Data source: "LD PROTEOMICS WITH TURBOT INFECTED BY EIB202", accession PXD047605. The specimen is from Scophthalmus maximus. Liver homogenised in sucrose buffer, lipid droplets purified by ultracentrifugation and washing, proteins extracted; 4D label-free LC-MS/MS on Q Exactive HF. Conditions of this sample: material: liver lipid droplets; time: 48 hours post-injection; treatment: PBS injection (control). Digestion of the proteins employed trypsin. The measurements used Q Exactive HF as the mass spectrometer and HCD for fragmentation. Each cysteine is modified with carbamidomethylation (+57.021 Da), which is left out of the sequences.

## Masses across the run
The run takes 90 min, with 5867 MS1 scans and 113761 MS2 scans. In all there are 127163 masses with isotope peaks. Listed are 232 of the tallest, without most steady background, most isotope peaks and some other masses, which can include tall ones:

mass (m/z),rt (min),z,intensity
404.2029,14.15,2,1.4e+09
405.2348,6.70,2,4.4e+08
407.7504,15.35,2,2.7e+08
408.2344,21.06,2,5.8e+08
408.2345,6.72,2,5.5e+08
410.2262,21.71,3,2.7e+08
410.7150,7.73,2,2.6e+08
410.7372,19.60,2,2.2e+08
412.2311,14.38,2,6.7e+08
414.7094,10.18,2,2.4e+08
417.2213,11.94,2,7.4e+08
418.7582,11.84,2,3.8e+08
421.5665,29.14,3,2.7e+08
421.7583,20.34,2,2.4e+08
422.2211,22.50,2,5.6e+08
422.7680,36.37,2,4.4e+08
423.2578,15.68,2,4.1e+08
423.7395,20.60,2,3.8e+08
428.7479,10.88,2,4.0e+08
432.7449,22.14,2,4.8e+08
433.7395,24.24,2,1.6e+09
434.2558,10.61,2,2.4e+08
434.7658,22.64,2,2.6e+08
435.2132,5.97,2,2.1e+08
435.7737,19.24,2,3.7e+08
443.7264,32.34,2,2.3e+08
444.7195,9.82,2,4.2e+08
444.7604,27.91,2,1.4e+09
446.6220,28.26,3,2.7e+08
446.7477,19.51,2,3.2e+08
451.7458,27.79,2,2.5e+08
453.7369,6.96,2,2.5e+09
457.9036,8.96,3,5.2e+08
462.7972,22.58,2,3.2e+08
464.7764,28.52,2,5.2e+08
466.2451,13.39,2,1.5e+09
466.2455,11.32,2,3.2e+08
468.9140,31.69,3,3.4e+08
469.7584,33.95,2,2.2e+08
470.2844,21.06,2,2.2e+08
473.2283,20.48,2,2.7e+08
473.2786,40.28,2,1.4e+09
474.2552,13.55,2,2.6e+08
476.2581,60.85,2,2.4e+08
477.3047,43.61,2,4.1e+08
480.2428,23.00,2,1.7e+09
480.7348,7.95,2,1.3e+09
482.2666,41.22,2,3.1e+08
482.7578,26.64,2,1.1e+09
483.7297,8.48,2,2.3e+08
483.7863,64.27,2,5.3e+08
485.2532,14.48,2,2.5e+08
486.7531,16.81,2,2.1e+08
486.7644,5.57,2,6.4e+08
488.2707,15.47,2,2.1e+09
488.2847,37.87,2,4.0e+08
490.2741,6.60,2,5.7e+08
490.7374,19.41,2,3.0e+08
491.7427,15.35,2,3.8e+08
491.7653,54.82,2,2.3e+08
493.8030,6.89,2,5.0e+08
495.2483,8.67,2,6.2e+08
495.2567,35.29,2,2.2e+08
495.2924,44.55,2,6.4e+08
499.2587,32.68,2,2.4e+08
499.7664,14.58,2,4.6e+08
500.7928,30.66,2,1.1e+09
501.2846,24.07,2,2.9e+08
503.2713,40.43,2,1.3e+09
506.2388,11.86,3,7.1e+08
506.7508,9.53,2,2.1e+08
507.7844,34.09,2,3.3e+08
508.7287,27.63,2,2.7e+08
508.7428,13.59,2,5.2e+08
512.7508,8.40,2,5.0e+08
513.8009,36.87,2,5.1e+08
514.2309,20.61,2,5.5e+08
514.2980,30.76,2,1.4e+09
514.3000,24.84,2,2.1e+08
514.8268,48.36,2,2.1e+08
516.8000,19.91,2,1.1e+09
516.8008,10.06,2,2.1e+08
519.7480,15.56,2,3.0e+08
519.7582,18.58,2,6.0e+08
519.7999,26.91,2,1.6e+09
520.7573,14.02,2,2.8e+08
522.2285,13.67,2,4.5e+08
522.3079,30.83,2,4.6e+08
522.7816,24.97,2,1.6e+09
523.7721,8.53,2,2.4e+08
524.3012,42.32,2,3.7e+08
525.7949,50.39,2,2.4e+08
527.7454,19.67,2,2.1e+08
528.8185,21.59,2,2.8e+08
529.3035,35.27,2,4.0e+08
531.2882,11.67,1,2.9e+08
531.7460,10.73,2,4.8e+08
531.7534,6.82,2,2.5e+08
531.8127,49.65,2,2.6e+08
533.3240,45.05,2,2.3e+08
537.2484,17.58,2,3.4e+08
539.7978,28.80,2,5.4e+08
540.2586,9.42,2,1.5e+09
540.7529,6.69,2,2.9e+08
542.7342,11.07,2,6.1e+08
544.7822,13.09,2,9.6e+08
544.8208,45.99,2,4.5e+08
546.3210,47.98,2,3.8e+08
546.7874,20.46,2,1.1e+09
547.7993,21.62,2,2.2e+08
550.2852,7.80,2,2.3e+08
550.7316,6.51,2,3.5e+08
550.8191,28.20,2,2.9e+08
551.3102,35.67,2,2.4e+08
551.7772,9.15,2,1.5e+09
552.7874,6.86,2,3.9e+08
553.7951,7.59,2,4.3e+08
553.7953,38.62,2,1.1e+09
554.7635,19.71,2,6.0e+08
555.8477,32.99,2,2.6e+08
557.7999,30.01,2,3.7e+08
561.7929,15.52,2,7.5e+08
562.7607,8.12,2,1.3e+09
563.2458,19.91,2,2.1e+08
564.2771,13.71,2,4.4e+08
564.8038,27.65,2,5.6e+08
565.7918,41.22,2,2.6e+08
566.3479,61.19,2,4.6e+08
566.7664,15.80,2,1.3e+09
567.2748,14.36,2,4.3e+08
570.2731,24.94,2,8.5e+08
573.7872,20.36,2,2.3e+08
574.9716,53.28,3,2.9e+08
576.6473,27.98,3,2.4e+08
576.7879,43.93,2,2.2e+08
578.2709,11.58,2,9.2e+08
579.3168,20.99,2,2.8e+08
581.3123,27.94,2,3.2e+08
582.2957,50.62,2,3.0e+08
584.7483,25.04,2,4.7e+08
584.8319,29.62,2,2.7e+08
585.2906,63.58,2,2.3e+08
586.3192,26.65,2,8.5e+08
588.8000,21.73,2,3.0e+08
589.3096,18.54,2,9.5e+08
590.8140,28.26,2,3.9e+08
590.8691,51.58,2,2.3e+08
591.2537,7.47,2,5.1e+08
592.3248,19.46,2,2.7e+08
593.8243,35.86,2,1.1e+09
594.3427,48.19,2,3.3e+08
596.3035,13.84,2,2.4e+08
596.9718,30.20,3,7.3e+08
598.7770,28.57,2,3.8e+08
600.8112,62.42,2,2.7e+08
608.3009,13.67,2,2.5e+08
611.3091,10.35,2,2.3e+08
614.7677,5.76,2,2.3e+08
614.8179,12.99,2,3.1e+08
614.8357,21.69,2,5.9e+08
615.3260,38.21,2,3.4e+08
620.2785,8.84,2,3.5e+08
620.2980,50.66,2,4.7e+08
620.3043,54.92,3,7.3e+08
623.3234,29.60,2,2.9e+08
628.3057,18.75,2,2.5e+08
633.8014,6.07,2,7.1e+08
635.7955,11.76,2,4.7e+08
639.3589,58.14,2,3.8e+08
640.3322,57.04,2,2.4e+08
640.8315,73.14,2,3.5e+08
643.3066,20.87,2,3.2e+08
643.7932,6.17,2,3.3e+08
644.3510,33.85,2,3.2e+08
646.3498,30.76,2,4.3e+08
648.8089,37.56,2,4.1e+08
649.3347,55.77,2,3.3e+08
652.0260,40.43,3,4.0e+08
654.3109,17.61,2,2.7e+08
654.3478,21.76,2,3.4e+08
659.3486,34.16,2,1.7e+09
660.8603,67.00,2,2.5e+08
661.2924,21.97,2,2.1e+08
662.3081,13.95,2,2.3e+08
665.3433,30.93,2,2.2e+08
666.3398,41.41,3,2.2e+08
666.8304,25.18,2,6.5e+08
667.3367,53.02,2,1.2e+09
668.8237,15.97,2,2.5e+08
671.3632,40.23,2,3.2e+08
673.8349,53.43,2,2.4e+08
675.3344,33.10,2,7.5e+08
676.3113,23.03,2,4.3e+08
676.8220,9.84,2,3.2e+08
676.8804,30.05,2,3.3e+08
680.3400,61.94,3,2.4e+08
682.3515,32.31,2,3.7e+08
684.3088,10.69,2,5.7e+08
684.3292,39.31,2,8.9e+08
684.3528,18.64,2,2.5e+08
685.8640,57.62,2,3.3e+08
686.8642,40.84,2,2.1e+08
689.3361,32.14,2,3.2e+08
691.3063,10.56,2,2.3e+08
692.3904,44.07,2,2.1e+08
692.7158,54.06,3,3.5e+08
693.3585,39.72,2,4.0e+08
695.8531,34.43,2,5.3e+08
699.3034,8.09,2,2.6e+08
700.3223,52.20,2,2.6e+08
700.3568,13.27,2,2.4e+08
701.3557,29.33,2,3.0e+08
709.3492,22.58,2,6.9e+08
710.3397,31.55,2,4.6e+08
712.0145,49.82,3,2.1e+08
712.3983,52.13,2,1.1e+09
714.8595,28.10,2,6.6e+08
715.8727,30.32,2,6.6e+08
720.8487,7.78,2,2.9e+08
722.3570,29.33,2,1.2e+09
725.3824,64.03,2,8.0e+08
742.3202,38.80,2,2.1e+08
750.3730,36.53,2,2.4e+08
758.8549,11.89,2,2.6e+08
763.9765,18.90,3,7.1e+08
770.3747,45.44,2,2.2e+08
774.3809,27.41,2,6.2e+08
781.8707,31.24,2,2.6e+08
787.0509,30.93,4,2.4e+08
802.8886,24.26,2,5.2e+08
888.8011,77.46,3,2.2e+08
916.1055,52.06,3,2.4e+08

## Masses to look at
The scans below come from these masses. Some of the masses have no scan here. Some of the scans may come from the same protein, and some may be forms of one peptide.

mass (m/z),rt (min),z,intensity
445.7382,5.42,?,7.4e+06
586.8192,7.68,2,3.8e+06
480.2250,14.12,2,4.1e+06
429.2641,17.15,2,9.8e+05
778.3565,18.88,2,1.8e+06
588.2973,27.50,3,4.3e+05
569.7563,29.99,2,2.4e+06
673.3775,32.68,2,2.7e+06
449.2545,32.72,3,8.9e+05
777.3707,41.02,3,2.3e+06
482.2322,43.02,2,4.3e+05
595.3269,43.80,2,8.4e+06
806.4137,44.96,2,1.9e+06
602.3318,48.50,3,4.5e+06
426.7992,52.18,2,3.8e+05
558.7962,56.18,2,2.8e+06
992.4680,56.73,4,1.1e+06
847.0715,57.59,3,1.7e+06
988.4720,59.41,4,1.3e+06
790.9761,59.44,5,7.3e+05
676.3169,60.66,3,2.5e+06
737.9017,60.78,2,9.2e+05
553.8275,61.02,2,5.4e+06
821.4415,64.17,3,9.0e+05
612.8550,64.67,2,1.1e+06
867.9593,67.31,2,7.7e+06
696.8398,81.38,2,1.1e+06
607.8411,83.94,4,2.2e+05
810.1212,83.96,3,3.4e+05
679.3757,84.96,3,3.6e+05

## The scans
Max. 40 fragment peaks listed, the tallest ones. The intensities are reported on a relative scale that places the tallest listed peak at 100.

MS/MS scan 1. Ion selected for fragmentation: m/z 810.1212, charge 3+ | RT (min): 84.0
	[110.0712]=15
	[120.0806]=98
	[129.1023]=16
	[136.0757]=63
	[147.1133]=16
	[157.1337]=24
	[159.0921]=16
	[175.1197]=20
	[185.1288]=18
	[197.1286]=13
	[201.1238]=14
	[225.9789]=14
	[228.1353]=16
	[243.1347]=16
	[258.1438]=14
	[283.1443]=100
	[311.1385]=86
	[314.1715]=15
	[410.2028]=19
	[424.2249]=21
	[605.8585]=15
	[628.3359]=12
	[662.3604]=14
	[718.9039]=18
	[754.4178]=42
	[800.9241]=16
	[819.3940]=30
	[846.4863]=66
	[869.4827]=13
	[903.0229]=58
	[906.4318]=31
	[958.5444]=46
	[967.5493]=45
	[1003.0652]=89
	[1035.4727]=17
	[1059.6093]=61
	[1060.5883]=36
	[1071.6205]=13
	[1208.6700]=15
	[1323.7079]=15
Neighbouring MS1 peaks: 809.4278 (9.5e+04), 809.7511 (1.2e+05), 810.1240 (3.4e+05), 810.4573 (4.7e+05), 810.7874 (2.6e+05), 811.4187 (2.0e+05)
What it could be:
1. FYLAELALALDHLHSLGIIYR - 99%
Source protein: Ribosomal protein S6 kinase (rps6ka3b, A0A8D3CXG9)
Explained peaks: 283.14 a2 | 120.08 imm F | 1003.07 y18^2 | 311.14 b2 | 846.49 y15^2 | 136.08 imm Y | 1059.61 y19^2 | 903.02 y16^2 | 958.54 y8 | 967.55 y17^2 | 754.42 y13^2 | 157.13 internal-LA-CO | 424.22 b3 | 175.12 y1 | 718.90 y12^2 | 185.13 internal-LA | 243.13 internal-EL | 1323.71 y11 | 1208.67 y10 | 314.17 internal-LAE | 110.07 imm H | 201.12 internal-SL | 258.14 internal-SLG | 662.36 y11^2 | 1071.62 y9

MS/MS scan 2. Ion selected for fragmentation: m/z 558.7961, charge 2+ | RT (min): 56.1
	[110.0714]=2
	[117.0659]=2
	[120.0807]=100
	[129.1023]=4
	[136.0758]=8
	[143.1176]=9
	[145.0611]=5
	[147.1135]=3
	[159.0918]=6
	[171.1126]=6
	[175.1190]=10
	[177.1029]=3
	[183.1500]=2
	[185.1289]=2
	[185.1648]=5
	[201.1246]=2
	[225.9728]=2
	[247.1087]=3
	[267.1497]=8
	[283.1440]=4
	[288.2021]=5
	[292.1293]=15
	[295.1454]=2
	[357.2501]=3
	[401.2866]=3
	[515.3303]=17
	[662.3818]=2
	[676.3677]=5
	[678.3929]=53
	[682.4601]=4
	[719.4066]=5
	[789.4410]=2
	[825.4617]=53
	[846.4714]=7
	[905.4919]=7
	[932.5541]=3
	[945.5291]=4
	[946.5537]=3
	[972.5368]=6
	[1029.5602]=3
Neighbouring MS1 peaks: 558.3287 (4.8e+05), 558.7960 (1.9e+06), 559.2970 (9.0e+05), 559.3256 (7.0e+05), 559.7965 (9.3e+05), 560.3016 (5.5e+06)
What it could be:
1. SGFFYNIIR - 99%
Source protein: Beta-carotene 15, 15-dioxygenase 2, like (bco2l, A0A8D3A574)
Explained peaks: 120.08 imm F | 825.46 y6 | 678.39 y5 | 515.33 y4 | 292.13 b3 | 175.12 y1 | 267.15 internal-FF-CO | 136.08 imm Y | 972.54 y7 | 288.20 y2 | 145.06 b2 | 401.29 y3 | 1029.56 y8 | 117.07 a2 | 295.15 internal-FF

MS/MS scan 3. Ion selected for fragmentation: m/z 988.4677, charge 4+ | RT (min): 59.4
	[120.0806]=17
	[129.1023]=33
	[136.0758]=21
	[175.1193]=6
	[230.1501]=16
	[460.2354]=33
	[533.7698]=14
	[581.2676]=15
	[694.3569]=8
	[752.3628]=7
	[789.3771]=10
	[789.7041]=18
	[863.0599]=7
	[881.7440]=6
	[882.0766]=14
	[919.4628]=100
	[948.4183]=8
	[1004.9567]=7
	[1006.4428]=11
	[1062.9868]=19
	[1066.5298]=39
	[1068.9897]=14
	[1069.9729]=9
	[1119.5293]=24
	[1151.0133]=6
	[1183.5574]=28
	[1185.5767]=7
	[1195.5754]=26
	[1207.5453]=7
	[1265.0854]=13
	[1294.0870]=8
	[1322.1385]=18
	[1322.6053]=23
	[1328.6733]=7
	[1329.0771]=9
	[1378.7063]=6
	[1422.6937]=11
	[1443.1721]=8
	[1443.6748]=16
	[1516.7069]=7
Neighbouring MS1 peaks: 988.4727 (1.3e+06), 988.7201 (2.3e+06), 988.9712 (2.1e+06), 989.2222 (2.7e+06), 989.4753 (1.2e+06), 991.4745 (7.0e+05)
What it could be:
1. TKPGEVYMTHEELHDDELLQYGGLEFPQINYER - 90%
Source protein: Beta-carotene 15, 15-dioxygenase 2, like (bco2l, A0A8D3A574)
Explained peaks: 919.46 y7 | 1066.53 y8 | 460.24 y7^2 | 1183.56 b20^2 | 1195.58 y9 | 1119.53 b19^2 | 136.08 imm Y | 1062.99 b18^2 | 120.08 imm F | 1443.67 b25^2+i | 230.15 b2 | 581.27 y4 | 882.08 b23^3+i | 533.77 y8^2 | 1265.09 b21^2 | 1006.44 b17^2 | 1422.69 y12 | 789.38 b20^3 | 1443.17 b25^2 | 694.36 y5 | 1516.71 b26^2 | 881.74 b23^3 | 175.12 y1

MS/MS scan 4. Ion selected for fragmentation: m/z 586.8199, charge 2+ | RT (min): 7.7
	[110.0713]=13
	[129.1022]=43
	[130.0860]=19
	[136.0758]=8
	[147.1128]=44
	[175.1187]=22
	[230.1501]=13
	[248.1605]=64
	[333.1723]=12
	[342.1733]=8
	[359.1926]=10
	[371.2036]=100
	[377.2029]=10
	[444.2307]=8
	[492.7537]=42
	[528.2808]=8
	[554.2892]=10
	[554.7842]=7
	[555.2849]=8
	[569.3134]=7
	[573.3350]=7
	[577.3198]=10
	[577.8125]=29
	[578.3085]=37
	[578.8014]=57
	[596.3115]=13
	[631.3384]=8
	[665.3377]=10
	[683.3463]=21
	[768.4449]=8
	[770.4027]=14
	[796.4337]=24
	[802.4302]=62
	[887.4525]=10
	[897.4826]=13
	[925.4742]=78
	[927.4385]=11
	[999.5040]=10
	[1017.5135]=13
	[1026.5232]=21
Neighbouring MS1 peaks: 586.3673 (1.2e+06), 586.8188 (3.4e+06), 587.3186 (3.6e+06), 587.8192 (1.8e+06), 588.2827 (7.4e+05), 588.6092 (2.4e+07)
What it could be:
1. RVDPQSLETK - 99%
Source protein: Beta-carotene 15, 15-dioxygenase 2, like (bco2l, A0A8D3A574)
Explained peaks: 371.20 b3 | 925.47 b8 | 248.16 y2 | 802.43 y7 | 147.11 y1 | 129.10 y1-H2O | 578.31 p-NH3^2 | 577.81 p-H2O^2 | 796.43 b7 | 1026.52 b9 | 683.35 b6 | 130.09 y1-NH3 | 897.48 a8 | 596.31 b5 | 230.15 y2-H2O | 333.17 b6-H2O^2 | 359.19 y3-H2O | 665.34 b6-H2O | 377.20 y3 | 999.50 y9-NH3 | 577.32 y5 | 342.17 b6^2

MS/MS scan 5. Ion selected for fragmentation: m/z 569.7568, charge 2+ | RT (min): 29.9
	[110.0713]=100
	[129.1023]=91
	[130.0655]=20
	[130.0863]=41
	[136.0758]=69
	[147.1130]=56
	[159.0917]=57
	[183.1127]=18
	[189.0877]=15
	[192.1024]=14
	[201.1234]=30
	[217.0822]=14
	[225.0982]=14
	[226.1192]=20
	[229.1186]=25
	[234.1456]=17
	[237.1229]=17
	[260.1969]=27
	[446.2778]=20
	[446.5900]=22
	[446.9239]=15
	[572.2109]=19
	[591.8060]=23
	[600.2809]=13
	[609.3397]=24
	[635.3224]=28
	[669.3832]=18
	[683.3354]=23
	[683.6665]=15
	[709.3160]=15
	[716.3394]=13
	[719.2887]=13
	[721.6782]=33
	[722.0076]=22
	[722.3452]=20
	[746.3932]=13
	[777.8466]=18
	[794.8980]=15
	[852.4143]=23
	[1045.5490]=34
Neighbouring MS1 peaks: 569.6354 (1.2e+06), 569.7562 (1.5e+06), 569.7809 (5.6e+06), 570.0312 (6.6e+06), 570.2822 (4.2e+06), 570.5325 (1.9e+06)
What it could be: unknown

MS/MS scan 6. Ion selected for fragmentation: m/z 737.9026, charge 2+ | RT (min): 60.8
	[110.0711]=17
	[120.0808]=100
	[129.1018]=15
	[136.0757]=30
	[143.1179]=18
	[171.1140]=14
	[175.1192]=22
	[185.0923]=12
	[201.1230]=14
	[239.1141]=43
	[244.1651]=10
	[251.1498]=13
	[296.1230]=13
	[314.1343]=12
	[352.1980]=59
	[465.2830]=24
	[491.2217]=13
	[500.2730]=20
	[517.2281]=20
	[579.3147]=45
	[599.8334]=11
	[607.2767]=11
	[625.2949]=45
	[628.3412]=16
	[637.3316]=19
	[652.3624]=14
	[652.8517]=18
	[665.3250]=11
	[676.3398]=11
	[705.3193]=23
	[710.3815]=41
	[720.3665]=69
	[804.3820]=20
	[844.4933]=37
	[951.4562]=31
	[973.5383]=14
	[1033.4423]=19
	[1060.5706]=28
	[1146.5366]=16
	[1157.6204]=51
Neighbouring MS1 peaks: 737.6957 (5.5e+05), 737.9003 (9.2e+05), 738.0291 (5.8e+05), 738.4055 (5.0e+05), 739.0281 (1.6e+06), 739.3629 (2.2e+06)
What it could be:
1. GLFPSEPVFVASPK - 90%
Source protein: Beta-carotene 15, 15-dioxygenase 2, like (bco2l, A0A8D3A574)
Explained peaks: 120.08 imm F | 1157.62 y11 | 579.31 y11^2 | 844.49 y8 | 1060.57 y10 | 652.85 y12^2 | 143.12 a2 | 129.10 y1-H2O | 171.11 b2 | 973.54 y9 | 296.12 internal-PSE-H2O | 314.13 internal-PSE | 244.17 y2

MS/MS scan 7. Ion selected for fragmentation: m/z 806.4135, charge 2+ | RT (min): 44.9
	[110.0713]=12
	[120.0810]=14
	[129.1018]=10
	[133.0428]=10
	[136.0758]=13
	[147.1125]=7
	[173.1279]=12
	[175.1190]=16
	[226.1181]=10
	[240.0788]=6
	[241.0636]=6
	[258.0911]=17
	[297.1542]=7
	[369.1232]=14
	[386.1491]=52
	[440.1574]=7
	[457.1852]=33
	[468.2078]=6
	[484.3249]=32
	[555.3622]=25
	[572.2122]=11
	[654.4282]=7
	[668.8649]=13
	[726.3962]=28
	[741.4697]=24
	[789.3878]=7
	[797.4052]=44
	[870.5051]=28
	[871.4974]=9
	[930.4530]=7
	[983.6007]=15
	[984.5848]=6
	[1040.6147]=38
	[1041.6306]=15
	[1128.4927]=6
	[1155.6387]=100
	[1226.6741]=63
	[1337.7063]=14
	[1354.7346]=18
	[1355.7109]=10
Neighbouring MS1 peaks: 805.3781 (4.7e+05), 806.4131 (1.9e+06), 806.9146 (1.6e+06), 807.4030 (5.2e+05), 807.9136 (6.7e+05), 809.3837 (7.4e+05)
What it could be:
1. CPQAN[Deamidated]GLESVAPLVR - 99%
Source protein: Beta-carotene 15, 15-dioxygenase 2, like (bco2l, A0A8D3A574)
Explained peaks: 1155.64 y11 | 1226.67 y12 | 386.15 b3 | 797.41 p-H2O^2 | 1040.61 y10 | 457.19 b4 | 484.32 y4 | 870.51 y8 | 726.40 y14^2 | 555.36 y5 | 741.47 y7 | 1354.73 y13 | 258.09 b2 | 175.12 y1 | 369.12 b3-NH3 | 1337.71 y13-NH3 | 668.86 y13-H2O^2 | 572.21 b5 | 133.04 a1 | 226.12 internal-PQ | 654.43 y6 | 297.15 internal-PQA | 440.16 b4-NH3 | 240.08 b2-H2O | 1128.49 b11

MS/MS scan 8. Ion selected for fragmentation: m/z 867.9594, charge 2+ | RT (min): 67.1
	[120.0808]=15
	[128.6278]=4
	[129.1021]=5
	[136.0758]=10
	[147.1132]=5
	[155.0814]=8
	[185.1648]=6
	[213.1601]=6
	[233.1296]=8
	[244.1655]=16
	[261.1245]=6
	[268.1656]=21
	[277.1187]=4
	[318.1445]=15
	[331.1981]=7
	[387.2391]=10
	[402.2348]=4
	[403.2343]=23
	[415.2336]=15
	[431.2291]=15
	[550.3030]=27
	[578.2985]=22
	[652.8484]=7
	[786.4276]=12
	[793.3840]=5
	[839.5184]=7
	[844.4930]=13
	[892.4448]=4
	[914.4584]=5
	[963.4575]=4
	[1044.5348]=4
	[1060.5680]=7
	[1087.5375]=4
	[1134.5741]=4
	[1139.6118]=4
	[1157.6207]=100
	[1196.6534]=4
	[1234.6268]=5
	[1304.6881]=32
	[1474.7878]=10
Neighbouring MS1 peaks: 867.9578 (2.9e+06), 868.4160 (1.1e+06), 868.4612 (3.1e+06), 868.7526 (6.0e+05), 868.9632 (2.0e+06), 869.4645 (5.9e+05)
Relative to scan 6, the neutral mass is about 260.11 Da heavier. Shared peaks include scan 6's y2, y8, y10, y11 and y12^2. Moved by the same mass: scan 6's b2 to 431.23 (b4 here).
What it could be:
1. YPGLFPSEPVFVASPK - 99%
Source protein: Beta-carotene 15, 15-dioxygenase 2, like (bco2l, A0A8D3A574)
Explained peaks: 1157.62 y11 | 1304.69 y12 | 550.30 a5 | 403.23 a4 | 578.30 b5 | 268.17 internal-PGL | 244.17 y2 | 318.14 b3 | 431.23 b4 | 415.23 internal-PGLF | 120.08 imm F | 844.49 y8 | 786.43 y15^2 | 1474.79 y14 | 136.08 imm Y | 155.08 internal-PG | 233.13 a2 | 331.20 y3 | 1060.57 y10 | 652.85 y12^2 | 261.12 b2 | 129.10 y1-H2O | 147.11 y1 | 402.23 y4 | 1139.61 y11-H2O | 1087.54 b10

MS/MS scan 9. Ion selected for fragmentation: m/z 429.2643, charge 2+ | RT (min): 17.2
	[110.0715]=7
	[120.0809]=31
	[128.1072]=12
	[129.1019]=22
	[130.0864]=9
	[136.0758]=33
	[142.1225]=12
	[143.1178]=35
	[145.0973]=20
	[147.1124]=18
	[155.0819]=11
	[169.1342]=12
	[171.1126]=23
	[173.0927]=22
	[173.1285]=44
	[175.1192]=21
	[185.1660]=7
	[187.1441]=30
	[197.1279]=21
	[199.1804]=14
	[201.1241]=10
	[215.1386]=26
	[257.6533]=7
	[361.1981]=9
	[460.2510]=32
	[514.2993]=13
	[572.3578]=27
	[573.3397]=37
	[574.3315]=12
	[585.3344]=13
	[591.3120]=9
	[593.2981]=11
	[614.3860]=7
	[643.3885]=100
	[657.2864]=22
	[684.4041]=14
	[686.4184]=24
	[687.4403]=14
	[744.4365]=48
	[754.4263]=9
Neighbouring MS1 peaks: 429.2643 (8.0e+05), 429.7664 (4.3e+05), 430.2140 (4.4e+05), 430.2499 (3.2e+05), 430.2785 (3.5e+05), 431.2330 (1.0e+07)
What it could be:
1. LTAGQVLR - 99%
Source protein: Ribosomal protein S6 kinase (rps6ka3b, A0A8D3CXG9)
Explained peaks: 643.39 y6 | 744.44 y7 | 187.14 a2 | 215.14 b2 | 197.13 b2-H2O | 175.12 y1

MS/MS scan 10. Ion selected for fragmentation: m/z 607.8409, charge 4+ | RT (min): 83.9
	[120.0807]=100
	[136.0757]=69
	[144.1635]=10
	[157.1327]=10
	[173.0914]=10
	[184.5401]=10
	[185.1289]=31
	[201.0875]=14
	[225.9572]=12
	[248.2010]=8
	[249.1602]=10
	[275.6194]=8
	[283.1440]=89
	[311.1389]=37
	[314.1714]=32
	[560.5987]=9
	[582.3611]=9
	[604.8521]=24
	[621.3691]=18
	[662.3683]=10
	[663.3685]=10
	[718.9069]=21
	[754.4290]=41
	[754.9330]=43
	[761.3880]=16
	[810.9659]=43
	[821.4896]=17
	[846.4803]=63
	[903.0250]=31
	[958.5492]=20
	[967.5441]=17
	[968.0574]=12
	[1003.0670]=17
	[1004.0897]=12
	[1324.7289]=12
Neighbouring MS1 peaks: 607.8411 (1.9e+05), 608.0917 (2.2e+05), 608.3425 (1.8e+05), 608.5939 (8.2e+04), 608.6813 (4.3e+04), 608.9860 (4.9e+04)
The same neutral mass as scan 1, at another charge and at about the same time. Shared peaks include scan 1's y8, y11^2, y12^2, y13^2, y15^2, y16^2, y17^2 and y18^2.
What it could be:
1. FYLAELALALDHLHSLGIIYR - 99%
Source protein: Ribosomal protein S6 kinase (rps6ka3b, A0A8D3CXG9)
Explained peaks: 120.08 imm F | 283.14 a2 | 136.08 imm Y | 846.48 y15^2 | 810.97 y14^2 | 754.93 y13^2+i | 754.43 y13^2 | 311.14 b2 | 314.17 internal-LAE | 903.03 y16^2 | 185.13 internal-LA | 604.85 y10^2 | 718.91 y12^2 | 958.55 y8 | 621.37 y5 | 967.54 y17^2 | 821.49 y7 | 1003.07 y18^2 | 201.09 internal-AE | 157.13 internal-LA-CO | 173.09 internal-AE-CO | 662.37 y11^2

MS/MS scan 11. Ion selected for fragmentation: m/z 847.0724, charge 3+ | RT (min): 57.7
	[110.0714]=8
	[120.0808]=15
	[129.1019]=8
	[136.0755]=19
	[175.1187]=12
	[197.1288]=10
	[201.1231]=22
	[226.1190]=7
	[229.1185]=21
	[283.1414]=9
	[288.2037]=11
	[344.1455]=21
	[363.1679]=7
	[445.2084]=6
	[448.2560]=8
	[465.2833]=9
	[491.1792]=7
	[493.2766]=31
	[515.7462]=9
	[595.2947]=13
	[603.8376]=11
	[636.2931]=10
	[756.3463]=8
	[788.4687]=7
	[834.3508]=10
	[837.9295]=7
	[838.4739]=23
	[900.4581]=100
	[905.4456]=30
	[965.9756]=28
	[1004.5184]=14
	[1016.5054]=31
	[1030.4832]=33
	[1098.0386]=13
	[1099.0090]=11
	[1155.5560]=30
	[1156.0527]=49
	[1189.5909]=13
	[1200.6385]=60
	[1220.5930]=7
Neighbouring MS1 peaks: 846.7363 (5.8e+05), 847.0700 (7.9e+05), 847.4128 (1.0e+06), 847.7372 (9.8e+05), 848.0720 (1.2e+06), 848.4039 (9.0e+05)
What it could be: no peptide assigned

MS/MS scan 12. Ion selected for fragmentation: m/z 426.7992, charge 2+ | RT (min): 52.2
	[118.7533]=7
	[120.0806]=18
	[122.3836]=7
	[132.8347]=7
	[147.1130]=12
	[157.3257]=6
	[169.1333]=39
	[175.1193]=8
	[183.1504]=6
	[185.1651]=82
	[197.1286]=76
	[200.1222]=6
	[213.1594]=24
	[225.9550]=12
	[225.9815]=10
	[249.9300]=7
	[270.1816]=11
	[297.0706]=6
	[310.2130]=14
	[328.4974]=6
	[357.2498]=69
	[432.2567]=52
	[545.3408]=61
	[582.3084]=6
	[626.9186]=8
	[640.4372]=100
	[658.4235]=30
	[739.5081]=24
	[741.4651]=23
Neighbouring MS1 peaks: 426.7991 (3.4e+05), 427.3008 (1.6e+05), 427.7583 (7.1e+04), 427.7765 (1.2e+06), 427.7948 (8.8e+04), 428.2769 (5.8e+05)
What it could be:
1. IVLVLAPK - 45%
Source protein: Adenylosuccinate lyase (adsl, A0A8D3D1K6), if the peptide is right
Explained peaks: 640.44 y6 | 185.17 a2 | 739.51 y7 | 213.16 b2 | 147.11 y1

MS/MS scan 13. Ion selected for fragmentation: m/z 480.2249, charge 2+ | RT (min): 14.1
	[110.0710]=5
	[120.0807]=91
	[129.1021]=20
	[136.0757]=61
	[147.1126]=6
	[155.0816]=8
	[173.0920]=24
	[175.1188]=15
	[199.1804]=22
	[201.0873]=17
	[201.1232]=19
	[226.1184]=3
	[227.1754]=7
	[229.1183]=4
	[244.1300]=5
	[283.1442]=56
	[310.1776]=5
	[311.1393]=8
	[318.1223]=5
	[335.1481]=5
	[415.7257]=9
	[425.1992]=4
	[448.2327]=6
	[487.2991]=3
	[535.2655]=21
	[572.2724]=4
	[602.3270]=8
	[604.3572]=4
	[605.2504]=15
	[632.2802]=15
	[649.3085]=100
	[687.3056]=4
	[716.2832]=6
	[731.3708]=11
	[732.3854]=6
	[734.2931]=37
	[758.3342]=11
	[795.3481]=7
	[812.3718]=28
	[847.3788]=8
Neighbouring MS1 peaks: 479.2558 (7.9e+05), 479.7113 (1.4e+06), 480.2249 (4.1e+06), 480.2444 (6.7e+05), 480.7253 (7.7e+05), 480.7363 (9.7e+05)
What it could be:
1. FYNSLCR - 99%
Source protein: Beta-carotene 15, 15-dioxygenase 2, like (bco2l, A0A8D3A574)
Explained peaks: 649.31 y5 | 120.08 imm F | 136.08 imm Y | 283.14 a2 | 812.37 y6 | 535.27 y4 | 201.12 internal-SL | 175.12 y1 | 632.28 y5-NH3 | 311.14 b2 | 795.35 y6-NH3 | 448.23 y3 | 335.15 y2 | 318.12 y2-NH3

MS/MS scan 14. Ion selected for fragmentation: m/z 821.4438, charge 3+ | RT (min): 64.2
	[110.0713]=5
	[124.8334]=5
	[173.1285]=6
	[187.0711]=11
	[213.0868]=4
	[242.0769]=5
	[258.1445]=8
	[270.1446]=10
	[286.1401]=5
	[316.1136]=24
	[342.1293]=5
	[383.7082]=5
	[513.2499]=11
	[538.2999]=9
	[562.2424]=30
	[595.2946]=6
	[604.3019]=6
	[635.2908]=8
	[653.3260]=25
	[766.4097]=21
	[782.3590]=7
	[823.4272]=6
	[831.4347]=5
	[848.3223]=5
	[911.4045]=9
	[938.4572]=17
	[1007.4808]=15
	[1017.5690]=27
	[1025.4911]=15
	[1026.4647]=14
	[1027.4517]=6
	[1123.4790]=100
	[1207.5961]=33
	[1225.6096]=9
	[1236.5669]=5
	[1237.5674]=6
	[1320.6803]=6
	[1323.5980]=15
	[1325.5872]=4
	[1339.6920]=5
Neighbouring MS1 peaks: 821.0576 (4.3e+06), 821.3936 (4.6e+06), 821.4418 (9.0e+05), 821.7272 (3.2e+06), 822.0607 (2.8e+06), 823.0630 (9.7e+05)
What it could be:
1. ADEIPGPVTHEIVTAEAPYVLIK - 60%
Source protein: Tyrosine-protein kinase receptor (insrb, A0A2U9C2U4), if the peptide is right
Explained peaks: 1017.57 y19^2 | 316.11 b3 | 187.07 b2 | 110.07 imm H
Further peaks fit a co-eluting peptide: HSTVLDIGDSLSIPDEFTEEEK, charge 3, m/z 821.06; its peaks: 538.30 b5 | 635.29 y5 | 653.33 b6 | 766.41 b7 | 782.36 y6 | 823.43 b8 | 911.40 y7 | 938.46 b9 | 1025.49 b10 | 1123.48 y9 | 1225.61 b12 | 1236.57 y10 | 1323.60 y11

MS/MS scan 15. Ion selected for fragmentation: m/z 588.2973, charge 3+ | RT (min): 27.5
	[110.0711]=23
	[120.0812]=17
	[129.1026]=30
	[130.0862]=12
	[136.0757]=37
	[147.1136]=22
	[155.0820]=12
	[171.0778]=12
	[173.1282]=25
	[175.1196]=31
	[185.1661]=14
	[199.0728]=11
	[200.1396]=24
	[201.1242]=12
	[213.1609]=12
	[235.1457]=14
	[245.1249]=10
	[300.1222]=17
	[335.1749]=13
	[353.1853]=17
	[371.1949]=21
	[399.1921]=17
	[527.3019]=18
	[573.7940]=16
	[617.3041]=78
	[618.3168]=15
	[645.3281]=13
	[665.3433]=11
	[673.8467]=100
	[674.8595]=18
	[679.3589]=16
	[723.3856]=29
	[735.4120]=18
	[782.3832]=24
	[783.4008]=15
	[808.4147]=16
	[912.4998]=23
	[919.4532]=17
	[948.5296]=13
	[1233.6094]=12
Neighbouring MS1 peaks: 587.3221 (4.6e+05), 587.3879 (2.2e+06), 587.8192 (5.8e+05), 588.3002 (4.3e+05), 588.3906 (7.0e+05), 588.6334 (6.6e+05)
What it could be:
1. ESTVISNLHHFTSYK - 99%
Source protein: Tyrosine-protein kinase receptor (insrb, A0A2U9C2U4)
Explained peaks: 673.85 y11^2 | 617.30 b6 | 136.08 imm Y | 129.10 y1-H2O | 723.39 y12^2 | 173.13 internal-TV-CO | 782.38 y6 | 110.07 imm H | 147.11 y1 | 399.19 b4-H2O | 300.12 b3-H2O | 919.45 y7 | 120.08 imm F | 808.41 y14-H2O^2 | 573.79 y9^2 | 185.17 internal-VI-CO | 645.33 y5 | 130.09 y1-NH3 | 201.12 internal-TV | 213.16 internal-VI | 1233.61 y10 | 665.34 y11-NH3^2 | 199.07 b2-H2O

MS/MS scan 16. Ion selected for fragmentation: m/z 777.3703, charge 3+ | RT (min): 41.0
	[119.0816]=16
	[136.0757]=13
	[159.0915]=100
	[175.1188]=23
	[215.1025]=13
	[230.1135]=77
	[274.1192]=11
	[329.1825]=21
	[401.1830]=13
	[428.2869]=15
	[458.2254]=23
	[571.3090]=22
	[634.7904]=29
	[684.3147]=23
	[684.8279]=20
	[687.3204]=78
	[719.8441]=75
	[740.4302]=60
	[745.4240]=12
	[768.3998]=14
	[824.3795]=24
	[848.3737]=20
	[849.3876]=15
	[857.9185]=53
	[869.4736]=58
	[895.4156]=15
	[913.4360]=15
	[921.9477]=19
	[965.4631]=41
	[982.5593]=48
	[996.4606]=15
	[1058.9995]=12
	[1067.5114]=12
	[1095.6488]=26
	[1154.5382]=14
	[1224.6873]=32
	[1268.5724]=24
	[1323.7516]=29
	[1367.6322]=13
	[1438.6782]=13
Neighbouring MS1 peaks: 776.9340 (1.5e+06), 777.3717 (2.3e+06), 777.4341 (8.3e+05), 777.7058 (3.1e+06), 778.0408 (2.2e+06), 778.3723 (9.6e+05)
What it could be:
1. VDWSQYIAVNSATAHPHYDR - 99%
Source protein: Beta-carotene 15, 15-dioxygenase 2, like (bco2l, A0A8D3A574)
Explained peaks: 159.09 imm W | 687.32 y5 | 719.84 y13^2 | 857.92 y15^2 | 965.46 y17^2 | 634.79 y11^2 | 824.38 y6 | 1268.57 y11 | 175.12 y1 | 921.95 y16^2 | 996.46 y8 | 895.42 y7 | 913.44 y16-NH3^2 | 1154.54 y10 | 1438.68 y13 | 215.10 b2 | 136.08 imm Y | 1367.63 y12 | 401.18 b3 | 274.12 internal-WS
Further peaks fit a co-eluting peptide: TQVELIEPTNPALK, charge 2, m/z 776.93; its peaks: 230.11 b2 | 329.18 b3 | 428.29 y4 | 458.23 b4 | 571.31 b5 | 740.43 y7 | 869.47 y8 | 982.56 y9 | 1224.69 y11 | 1323.75 y12

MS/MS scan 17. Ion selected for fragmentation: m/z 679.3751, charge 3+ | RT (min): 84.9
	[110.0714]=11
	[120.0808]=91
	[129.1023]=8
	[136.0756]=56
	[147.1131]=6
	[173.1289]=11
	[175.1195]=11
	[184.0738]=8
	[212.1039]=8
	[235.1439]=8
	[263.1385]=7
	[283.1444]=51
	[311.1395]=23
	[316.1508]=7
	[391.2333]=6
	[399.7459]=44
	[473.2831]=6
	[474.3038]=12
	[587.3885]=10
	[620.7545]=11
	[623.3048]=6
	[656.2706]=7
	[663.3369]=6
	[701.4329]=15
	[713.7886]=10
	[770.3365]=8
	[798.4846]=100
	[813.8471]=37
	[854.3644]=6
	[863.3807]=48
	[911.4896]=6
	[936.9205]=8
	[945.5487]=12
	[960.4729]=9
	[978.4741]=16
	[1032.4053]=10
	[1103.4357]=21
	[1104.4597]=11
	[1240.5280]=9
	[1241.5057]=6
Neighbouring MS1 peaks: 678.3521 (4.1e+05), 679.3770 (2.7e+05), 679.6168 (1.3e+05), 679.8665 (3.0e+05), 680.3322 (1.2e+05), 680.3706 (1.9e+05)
What it could be:
1. VYGLETLSDLFPNLTVVR - 99%
Source protein: Tyrosine-protein kinase receptor (insrb, A0A2U9C2U4)
Explained peaks: 798.48 y7 | 120.08 imm F | 136.08 imm Y | 399.75 y7^2 | 978.47 b9 | 701.43 y6 | 945.55 y8 | 474.30 y4 | 175.12 y1 | 587.39 y5 | 960.47 b9-H2O | 235.14 a2 | 212.10 internal-PN | 316.15 internal-LSD | 263.14 b2 | 473.28 y8^2 | 391.23 y7-NH3^2 | 663.34 b6

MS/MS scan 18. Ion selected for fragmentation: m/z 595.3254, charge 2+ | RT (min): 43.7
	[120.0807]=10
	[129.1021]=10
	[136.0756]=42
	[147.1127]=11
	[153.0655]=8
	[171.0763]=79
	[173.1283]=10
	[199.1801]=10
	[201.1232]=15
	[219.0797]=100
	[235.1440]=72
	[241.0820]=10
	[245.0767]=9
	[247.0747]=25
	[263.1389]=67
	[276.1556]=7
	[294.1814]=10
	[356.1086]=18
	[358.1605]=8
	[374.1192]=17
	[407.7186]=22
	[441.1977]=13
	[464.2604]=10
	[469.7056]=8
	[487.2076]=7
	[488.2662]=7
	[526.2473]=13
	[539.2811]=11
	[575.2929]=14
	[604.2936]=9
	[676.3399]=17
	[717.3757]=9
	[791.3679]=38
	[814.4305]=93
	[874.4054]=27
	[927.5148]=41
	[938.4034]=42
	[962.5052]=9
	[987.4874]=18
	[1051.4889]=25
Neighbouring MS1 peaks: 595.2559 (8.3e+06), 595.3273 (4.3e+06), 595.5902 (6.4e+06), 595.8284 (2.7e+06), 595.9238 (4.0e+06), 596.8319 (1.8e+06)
What it could be:
1. YVLPLNVDEK - 99%
Source protein: Beta-carotene 15, 15-dioxygenase 2, like (bco2l, A0A8D3A574)
Explained peaks: 814.43 y7 | 235.14 a2 | 263.14 b2 | 136.08 imm Y | 927.51 y8 | 407.72 y7^2 | 147.11 y1 | 539.28 internal-PLNVD | 464.26 y8^2 | 129.10 y1-H2O | 604.29 y5 | 717.38 y6 | 276.16 y2
Further peaks fit a co-eluting peptide: DMEEDIIM[Oxidation]DTSGHFK, charge 3, m/z 595.26; its peaks: 247.07 b2 | 294.18 y2 | 575.29 y5 | 676.34 y6 | 791.37 y7 | 938.40 y8 | 1051.49 y9

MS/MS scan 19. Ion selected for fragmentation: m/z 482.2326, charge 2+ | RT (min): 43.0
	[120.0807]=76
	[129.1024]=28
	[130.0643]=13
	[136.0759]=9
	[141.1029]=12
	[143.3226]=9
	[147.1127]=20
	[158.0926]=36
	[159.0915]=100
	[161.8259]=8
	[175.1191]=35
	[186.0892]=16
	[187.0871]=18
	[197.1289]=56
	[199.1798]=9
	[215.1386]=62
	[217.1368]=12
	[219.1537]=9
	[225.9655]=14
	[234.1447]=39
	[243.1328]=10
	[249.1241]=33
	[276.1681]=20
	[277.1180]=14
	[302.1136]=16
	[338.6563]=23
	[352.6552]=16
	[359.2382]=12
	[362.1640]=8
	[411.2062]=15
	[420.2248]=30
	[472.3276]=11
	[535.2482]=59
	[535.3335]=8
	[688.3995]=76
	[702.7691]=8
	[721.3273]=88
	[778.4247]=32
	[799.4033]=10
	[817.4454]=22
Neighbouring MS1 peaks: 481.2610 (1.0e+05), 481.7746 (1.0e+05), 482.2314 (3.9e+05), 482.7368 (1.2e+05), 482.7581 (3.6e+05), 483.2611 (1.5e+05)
What it could be:
1. ELWDWSK - 90%
Source protein: Tyrosine-protein kinase receptor (insrb, A0A2U9C2U4)
Explained peaks: 159.09 imm W | 721.33 y5 | 215.14 a2 | 535.25 y4 | 234.14 y2 | 420.22 y3 | 129.10 y1-H2O | 147.11 y1 | 302.11 internal-WD | 352.66 y5-NH3^2 | 411.21 b3-H2O | 243.13 b2

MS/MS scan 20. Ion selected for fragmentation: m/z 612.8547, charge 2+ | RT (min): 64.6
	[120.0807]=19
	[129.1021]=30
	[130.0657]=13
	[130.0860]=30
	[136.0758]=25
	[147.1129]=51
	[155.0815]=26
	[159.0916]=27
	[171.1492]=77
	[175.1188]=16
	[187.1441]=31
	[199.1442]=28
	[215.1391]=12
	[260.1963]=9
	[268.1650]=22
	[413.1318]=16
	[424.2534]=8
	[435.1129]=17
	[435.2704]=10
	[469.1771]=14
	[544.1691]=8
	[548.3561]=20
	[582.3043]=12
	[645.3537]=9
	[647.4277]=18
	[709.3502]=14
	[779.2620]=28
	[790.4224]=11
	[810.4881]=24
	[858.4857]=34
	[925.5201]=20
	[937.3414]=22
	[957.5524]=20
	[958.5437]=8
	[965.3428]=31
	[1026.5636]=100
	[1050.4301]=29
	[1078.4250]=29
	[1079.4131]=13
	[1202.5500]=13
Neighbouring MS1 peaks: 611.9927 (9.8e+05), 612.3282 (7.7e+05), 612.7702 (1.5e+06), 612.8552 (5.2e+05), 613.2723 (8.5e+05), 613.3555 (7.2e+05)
What it could be:
1. VVTDYVLLFR - 99%
Source protein: Tyrosine-protein kinase receptor (insrb, A0A2U9C2U4)
Explained peaks: 1026.56 y8 | 171.15 a2 | 199.14 b2 | 136.08 imm Y | 810.49 y6 | 925.52 y7 | 548.36 y4 | 120.08 imm F | 647.43 y5 | 175.12 y1 | 435.27 y3

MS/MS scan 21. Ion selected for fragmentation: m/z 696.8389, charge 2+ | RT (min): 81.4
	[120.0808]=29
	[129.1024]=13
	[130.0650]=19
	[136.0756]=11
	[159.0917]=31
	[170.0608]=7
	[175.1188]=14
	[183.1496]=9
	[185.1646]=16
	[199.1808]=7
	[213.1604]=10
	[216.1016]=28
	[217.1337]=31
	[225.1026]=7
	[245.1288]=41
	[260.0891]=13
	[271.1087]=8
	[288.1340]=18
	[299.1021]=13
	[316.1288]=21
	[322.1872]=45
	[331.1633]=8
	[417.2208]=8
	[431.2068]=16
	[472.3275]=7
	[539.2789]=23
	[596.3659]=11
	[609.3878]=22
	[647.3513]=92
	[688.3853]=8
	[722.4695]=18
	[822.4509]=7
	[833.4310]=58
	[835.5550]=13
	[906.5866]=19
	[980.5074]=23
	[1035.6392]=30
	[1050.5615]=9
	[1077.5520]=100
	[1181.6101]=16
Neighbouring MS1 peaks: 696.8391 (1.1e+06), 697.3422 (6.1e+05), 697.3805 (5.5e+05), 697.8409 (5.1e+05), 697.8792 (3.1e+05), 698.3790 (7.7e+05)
What it could be:
1. WEPFWPLDFR - 99%
Source protein: Tyrosine-protein kinase receptor (insrb, A0A2U9C2U4)
Explained peaks: 1077.55 y8 | 647.35 y5 | 833.43 y6 | 322.19 y2 | 245.13 internal-PF | 159.09 imm W | 217.13 internal-PF-CO | 120.08 imm F | 980.51 y7 | 539.28 y8^2 | 316.13 b2 | 288.13 a2 | 431.21 internal-PFW | 175.12 y1 | 417.22 y6^2

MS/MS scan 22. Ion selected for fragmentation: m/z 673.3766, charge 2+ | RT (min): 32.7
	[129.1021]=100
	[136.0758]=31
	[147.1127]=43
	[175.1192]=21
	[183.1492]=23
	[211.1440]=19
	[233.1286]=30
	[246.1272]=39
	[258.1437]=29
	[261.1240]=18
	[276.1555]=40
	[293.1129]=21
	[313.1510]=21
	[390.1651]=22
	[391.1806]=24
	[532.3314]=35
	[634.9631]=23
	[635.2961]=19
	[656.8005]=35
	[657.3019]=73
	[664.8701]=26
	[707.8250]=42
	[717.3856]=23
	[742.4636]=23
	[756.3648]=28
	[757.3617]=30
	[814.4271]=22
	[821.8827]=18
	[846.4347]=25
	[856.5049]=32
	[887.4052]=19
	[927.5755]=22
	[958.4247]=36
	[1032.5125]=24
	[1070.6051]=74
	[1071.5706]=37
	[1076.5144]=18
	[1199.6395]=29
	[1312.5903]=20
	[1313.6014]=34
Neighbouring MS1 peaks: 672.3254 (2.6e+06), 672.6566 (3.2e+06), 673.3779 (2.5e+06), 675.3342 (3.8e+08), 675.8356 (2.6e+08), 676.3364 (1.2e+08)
Relative to scan 18, the neutral mass is about 156.10 Da heavier. Recurring here: scan 18's y1, y2, y6 and y7.
What it could be:
1. RYVLPLNVDEK - 99%
Source protein: Beta-carotene 15, 15-dioxygenase 2, like (bco2l, A0A8D3A574)
Explained peaks: 129.10 y1-H2O | 1070.61 b9 | 147.11 y1 | 276.16 y2 | 532.33 b4 | 856.50 b7 | 136.08 imm Y | 258.14 y2-H2O | 1199.64 b10 | 664.87 p-NH3^2 | 391.18 y3 | 742.46 b6 | 717.39 y6 | 814.43 y7

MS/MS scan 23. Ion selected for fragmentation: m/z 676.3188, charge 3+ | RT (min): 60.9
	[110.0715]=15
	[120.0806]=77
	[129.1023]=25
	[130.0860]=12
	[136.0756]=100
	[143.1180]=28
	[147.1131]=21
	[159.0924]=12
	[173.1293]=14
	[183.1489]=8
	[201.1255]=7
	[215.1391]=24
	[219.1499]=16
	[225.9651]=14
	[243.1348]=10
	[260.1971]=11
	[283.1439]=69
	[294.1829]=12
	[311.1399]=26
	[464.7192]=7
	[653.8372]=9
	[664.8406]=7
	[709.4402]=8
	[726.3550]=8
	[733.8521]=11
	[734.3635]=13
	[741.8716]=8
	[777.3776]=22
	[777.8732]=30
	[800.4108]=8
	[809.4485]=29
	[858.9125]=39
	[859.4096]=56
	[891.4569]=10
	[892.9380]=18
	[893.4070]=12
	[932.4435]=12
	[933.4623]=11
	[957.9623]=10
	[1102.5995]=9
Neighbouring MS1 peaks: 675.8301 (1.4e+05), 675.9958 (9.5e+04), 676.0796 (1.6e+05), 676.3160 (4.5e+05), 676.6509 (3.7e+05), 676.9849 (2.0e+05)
What it could be:
1. YFYSCGFGHVFSDSLLK - 99%
Source protein: Beta-carotene 15, 15-dioxygenase 2, like (bco2l, A0A8D3A574)
Explained peaks: 136.08 imm Y | 120.08 imm F | 283.14 a2 | 859.41 y15^2+i | 858.91 y15^2 | 777.87 y14^2+i | 809.45 y7 | 311.14 b2 | 129.10 y1-H2O | 777.38 y14^2 | 147.11 y1 | 110.07 imm H | 173.13 internal-SL-CO | 932.44 y16^2 | 130.09 y1-NH3 | 733.85 y13^2 | 260.20 y2 | 1102.60 y10 | 653.84 y12^2 | 201.13 internal-SL

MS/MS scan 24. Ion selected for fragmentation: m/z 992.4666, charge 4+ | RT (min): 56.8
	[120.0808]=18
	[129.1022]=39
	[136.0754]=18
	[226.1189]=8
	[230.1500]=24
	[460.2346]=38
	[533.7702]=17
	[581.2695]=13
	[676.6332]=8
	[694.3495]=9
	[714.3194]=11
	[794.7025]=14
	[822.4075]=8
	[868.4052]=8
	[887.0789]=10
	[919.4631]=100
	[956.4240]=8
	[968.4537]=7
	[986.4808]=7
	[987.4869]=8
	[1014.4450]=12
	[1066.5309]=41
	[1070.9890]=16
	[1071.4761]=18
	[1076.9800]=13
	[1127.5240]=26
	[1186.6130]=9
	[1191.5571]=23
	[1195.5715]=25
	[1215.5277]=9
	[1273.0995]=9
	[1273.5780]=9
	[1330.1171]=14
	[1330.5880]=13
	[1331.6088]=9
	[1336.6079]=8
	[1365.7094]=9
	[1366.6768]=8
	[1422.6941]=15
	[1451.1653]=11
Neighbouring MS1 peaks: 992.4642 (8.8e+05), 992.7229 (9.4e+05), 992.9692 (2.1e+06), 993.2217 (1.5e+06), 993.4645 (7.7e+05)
Against scan 3, this peptide measures about 16.00 Da heavier. Recurring here: that scan's y4, y5, y7, y7^2, y8, y8^2, y9 and y12. Moved by the same mass, divided by the ion's charge: scan 3's b17^2 to 1014.45, b18^2 to 1070.99, b19^2 to 1127.52, b20^2 to 1191.56, b20^3 to 794.70.
What it could be:
1. TKPGEVYM[Oxidation]THEELHDDELLQYGGLEFPQINYER - 90%
Source protein: Beta-carotene 15, 15-dioxygenase 2, like (bco2l, A0A8D3A574)
Explained peaks: 919.46 y7 | 1066.53 y8 | 460.23 y7^2 | 1127.52 b19^2 | 1195.57 y9 | 230.15 b2 | 1191.56 b20^2 | 120.08 imm F | 136.08 imm Y | 533.77 y8^2 | 1070.99 b18^2 | 1422.69 y12 | 794.70 b20^3 | 1330.12 b23^2 | 581.27 y4 | 1014.45 b17^2 | 714.32 b18^3 | 1451.17 b25^2 | 887.08 b23^3 | 1273.10 b21^2 | 694.35 y5 | 226.12 internal-PQ | 822.41 y6 | 676.63 b17^3

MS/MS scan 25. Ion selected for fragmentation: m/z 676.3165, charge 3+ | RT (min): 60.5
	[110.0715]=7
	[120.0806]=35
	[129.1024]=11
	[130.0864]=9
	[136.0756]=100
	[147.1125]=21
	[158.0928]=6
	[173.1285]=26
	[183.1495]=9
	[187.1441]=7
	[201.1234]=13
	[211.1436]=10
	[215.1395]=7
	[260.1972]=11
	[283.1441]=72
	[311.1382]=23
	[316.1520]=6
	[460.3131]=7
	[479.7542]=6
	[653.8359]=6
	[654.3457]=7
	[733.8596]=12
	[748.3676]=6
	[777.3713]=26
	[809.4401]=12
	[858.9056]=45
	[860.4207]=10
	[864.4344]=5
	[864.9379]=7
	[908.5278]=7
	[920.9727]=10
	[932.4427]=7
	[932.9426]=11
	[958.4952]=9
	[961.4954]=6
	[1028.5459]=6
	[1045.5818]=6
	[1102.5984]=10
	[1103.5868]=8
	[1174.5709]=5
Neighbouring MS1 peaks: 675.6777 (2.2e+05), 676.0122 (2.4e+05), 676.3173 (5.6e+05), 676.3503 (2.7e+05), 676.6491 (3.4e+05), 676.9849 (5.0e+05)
Same precursor as scan 23 and at about the same time. Shared peaks include that scan's y2, y7, y10, y12^2, y13^2, y14^2, y15^2 and y16^2.
What it could be:
1. YFYSCGFGHVFSDSLLK - 99%
Source protein: Beta-carotene 15, 15-dioxygenase 2, like (bco2l, A0A8D3A574)
Explained peaks: 136.08 imm Y | 283.14 a2 | 858.91 y15^2 | 120.08 imm F | 777.37 y14^2 | 173.13 internal-SL-CO | 311.14 b2 | 147.11 y1 | 201.12 internal-SL | 733.86 y13^2 | 809.44 y7 | 260.20 y2 | 932.94 y16^2+i | 129.10 y1-H2O | 1102.60 y10 | 130.09 y1-NH3 | 932.44 y16^2 | 110.07 imm H | 187.14 y3^2 | 460.31 y4 | 653.84 y12^2 | 1028.55 y9-NH3 | 1045.58 y9 | 316.15 internal-DSL

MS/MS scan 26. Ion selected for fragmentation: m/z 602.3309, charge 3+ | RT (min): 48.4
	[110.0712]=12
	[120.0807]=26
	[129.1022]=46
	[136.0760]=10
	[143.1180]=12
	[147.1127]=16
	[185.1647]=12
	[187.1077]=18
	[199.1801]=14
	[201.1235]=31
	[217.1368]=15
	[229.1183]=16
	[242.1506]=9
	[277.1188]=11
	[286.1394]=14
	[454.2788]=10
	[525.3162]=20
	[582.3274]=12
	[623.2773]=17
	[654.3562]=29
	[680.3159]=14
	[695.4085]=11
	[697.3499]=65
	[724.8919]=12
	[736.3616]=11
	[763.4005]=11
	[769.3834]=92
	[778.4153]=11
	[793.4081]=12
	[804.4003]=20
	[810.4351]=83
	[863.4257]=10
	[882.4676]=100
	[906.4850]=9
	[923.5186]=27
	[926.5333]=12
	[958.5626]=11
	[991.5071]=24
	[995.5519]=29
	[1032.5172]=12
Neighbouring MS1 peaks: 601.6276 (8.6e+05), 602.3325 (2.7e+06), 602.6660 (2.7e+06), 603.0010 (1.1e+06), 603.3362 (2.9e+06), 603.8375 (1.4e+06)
What it could be:
1. DLKPENILLDEAGHIK - 99%
Source protein: Ribosomal protein S6 kinase (rps6ka3b, A0A8D3CXG9)
Explained peaks: 882.47 y8 | 769.38 y7 | 810.44 b7 | 697.35 b6 | 129.10 y1-H2O | 201.12 a2 | 995.55 y9 | 654.36 y6 | 923.52 b8 | 525.32 y5 | 147.11 y1 | 229.12 b2 | 793.41 b7-NH3 | 110.07 imm H | 724.89 y13^2 | 454.28 y4 | 906.49 b8-NH3

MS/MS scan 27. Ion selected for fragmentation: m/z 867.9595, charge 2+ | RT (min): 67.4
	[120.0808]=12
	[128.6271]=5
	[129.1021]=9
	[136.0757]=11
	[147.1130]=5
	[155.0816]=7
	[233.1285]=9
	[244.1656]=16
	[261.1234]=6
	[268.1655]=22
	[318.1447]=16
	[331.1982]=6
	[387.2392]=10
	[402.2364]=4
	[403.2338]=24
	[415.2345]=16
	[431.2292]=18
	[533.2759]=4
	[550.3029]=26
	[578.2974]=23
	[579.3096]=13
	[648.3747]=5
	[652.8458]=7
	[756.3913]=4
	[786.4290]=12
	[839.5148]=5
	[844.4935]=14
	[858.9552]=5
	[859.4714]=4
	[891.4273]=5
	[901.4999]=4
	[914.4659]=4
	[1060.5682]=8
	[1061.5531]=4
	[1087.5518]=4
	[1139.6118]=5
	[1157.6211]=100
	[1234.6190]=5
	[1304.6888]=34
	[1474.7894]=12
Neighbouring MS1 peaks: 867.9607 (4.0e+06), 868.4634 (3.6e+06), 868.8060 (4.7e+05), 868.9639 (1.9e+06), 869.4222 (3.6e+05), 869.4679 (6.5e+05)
The same precursor as scan 8 and at about the same time. Recurring here: that scan's y4, y8, y10, y11, y12, y12^2, y14 and y15^2.
What it could be:
1. YPGLFPSEPVFVASPK - 99%
Source protein: Beta-carotene 15, 15-dioxygenase 2, like (bco2l, A0A8D3A574)
Explained peaks: 1157.62 y11 | 1304.69 y12 | 550.30 a5 | 403.23 a4 | 578.30 b5 | 268.17 internal-PGL | 431.23 b4 | 244.17 y2 | 415.23 internal-PGLF | 318.14 b3 | 844.49 y8 | 579.31 y11^2 | 786.43 y15^2 | 1474.79 y14 | 120.08 imm F | 136.08 imm Y | 129.10 y1-H2O | 233.13 a2 | 1060.57 y10 | 652.85 y12^2 | 155.08 internal-PG | 331.20 y3 | 261.12 b2 | 648.37 y6 | 858.96 p-H2O^2 | 1139.61 y11-H2O | 147.11 y1 | 1234.62 b11 | 891.43 b8 | 1087.55 b10 | 402.24 y4

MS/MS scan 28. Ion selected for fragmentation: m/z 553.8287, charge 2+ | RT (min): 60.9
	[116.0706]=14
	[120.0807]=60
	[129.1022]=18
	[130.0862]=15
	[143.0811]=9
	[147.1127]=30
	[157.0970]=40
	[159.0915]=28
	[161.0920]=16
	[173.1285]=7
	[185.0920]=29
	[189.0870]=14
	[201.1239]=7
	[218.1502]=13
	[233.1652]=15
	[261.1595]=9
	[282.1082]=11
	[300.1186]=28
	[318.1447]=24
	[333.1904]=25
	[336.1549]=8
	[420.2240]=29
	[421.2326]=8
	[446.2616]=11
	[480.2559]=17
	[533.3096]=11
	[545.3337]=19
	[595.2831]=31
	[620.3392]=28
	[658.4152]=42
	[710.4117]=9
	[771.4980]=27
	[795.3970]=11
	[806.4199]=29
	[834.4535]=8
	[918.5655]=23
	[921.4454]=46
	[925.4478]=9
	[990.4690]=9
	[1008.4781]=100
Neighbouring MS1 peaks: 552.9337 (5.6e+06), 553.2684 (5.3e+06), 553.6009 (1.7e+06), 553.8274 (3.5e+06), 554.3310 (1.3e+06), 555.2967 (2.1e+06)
What it could be:
1. STFLLVLDAK - 99%
Source protein: Beta-carotene 15, 15-dioxygenase 2, like (bco2l, A0A8D3A574)
Explained peaks: 120.08 imm F | 658.42 y6 | 147.11 y1 | 771.50 y7 | 318.14 b3-H2O | 918.57 y8 | 545.33 y5 | 129.10 y1-H2O | 161.09 a2 | 130.09 y1-NH3 | 189.09 b2 | 218.15 y2 | 446.26 y4 | 336.15 b3 | 201.12 y2-NH3

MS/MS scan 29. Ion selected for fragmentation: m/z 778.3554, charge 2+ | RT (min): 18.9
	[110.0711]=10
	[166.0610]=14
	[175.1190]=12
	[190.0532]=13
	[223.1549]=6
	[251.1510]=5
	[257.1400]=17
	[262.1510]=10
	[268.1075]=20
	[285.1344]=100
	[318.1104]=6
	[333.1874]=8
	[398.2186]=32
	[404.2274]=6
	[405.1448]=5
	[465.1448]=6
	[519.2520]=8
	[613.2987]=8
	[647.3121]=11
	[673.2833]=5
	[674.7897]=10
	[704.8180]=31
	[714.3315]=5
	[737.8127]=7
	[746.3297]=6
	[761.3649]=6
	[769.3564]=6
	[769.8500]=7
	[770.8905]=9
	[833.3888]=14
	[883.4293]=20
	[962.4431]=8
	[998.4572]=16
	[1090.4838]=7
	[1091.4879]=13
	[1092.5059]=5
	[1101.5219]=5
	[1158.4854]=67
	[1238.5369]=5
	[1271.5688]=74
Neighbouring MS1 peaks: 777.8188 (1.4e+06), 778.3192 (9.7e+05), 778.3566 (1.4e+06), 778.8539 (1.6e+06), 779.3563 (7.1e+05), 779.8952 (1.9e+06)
What it could be:
1. FHICDGNVTYSSR - 99%
Source protein: Beta-carotene 15, 15-dioxygenase 2, like (bco2l, A0A8D3A574)
Explained peaks: 285.13 b2 | 1271.57 y11 | 1158.49 y10 | 398.22 b3 | 704.82 y12^2 | 883.43 y8 | 257.14 a2 | 998.46 y9 | 175.12 y1 | 110.07 imm H | 262.15 y2 | 613.30 y5 | 223.15 internal-HI-CO | 673.28 b5 | 251.15 internal-HI

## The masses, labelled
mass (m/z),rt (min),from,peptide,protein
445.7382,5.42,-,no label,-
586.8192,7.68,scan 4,RVDPQSLETK,bco2l
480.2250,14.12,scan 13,FYNSLCR,bco2l
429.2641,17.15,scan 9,LTAGQVLR,rps6ka3b
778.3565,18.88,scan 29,FHICDGNVTYSSR,bco2l
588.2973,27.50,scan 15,ESTVISNLHHFTSYK,insrb
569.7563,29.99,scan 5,no label,-
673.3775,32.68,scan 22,RYVLPLNVDEK,bco2l
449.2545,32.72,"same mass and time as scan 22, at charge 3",RYVLPLNVDEK,bco2l
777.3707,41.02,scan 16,VDWSQYIAVNSATAHPHYDR,bco2l
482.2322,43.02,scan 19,ELWDWSK,insrb
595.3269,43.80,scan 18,YVLPLNVDEK,bco2l
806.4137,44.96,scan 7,CPQAN[Deamidated]GLESVAPLVR,bco2l
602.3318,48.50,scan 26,DLKPENILLDEAGHIK,rps6ka3b
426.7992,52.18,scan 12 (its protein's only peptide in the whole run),IVLVLAPK (only a guess),"adsl, if the peptide is right (rests on one peptide)"
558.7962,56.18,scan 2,SGFFYNIIR,bco2l
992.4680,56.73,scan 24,TKPGEVYM[Oxidation]THEELHDDELLQYGGLEFPQINYER,bco2l
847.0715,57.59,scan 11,no label,-
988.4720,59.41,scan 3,TKPGEVYMTHEELHDDELLQYGGLEFPQINYER,bco2l
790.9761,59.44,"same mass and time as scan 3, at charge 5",TKPGEVYMTHEELHDDELLQYGGLEFPQINYER,bco2l
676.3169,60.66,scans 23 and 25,YFYSCGFGHVFSDSLLK,bco2l
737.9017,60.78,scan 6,GLFPSEPVFVASPK,bco2l
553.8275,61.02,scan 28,STFLLVLDAK,bco2l
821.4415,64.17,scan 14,ADEIPGPVTHEIVTAEAPYVLIK (uncertain),"insrb, if the peptide is right"
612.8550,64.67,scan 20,VVTDYVLLFR,insrb
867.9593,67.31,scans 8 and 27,YPGLFPSEPVFVASPK,bco2l
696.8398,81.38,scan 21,WEPFWPLDFR,insrb
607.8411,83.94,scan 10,FYLAELALALDHLHSLGIIYR,rps6ka3b
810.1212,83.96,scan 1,FYLAELALALDHLHSLGIIYR,rps6ka3b
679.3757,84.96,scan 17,VYGLETLSDLFPNLTVVR,insrb

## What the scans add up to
- Scans 1, 9, 10 and 26: 3 peptides of Ribosomal protein S6 kinase (rps6ka3b, A0A8D3CXG9). These scans cover residues 183-219 and 674-681 of its 759 residues.
- Scans 2, 3, 4, 6, 7, 8, 13, 16, 18, 22, 23, 24, 25, 27, 28 and 29: 13 peptides of Beta-carotene 15, 15-dioxygenase 2, like (bco2l, A0A8D3A574). These scans cover residues 64-78, 131-143, 215-224, 227-246, 260-268, 419-425, 430-440, 460-492, 500-516, 529-544 and 565-574 of its 1041 residues.
- Scans 15, 17, 19, 20 and 21: 5 peptides of Tyrosine-protein kinase receptor (insrb, A0A2U9C2U4). These scans cover residues 81-108, 438-444, 517-526 and 797-811 of its 1370 residues. Scan 14 may belong here too.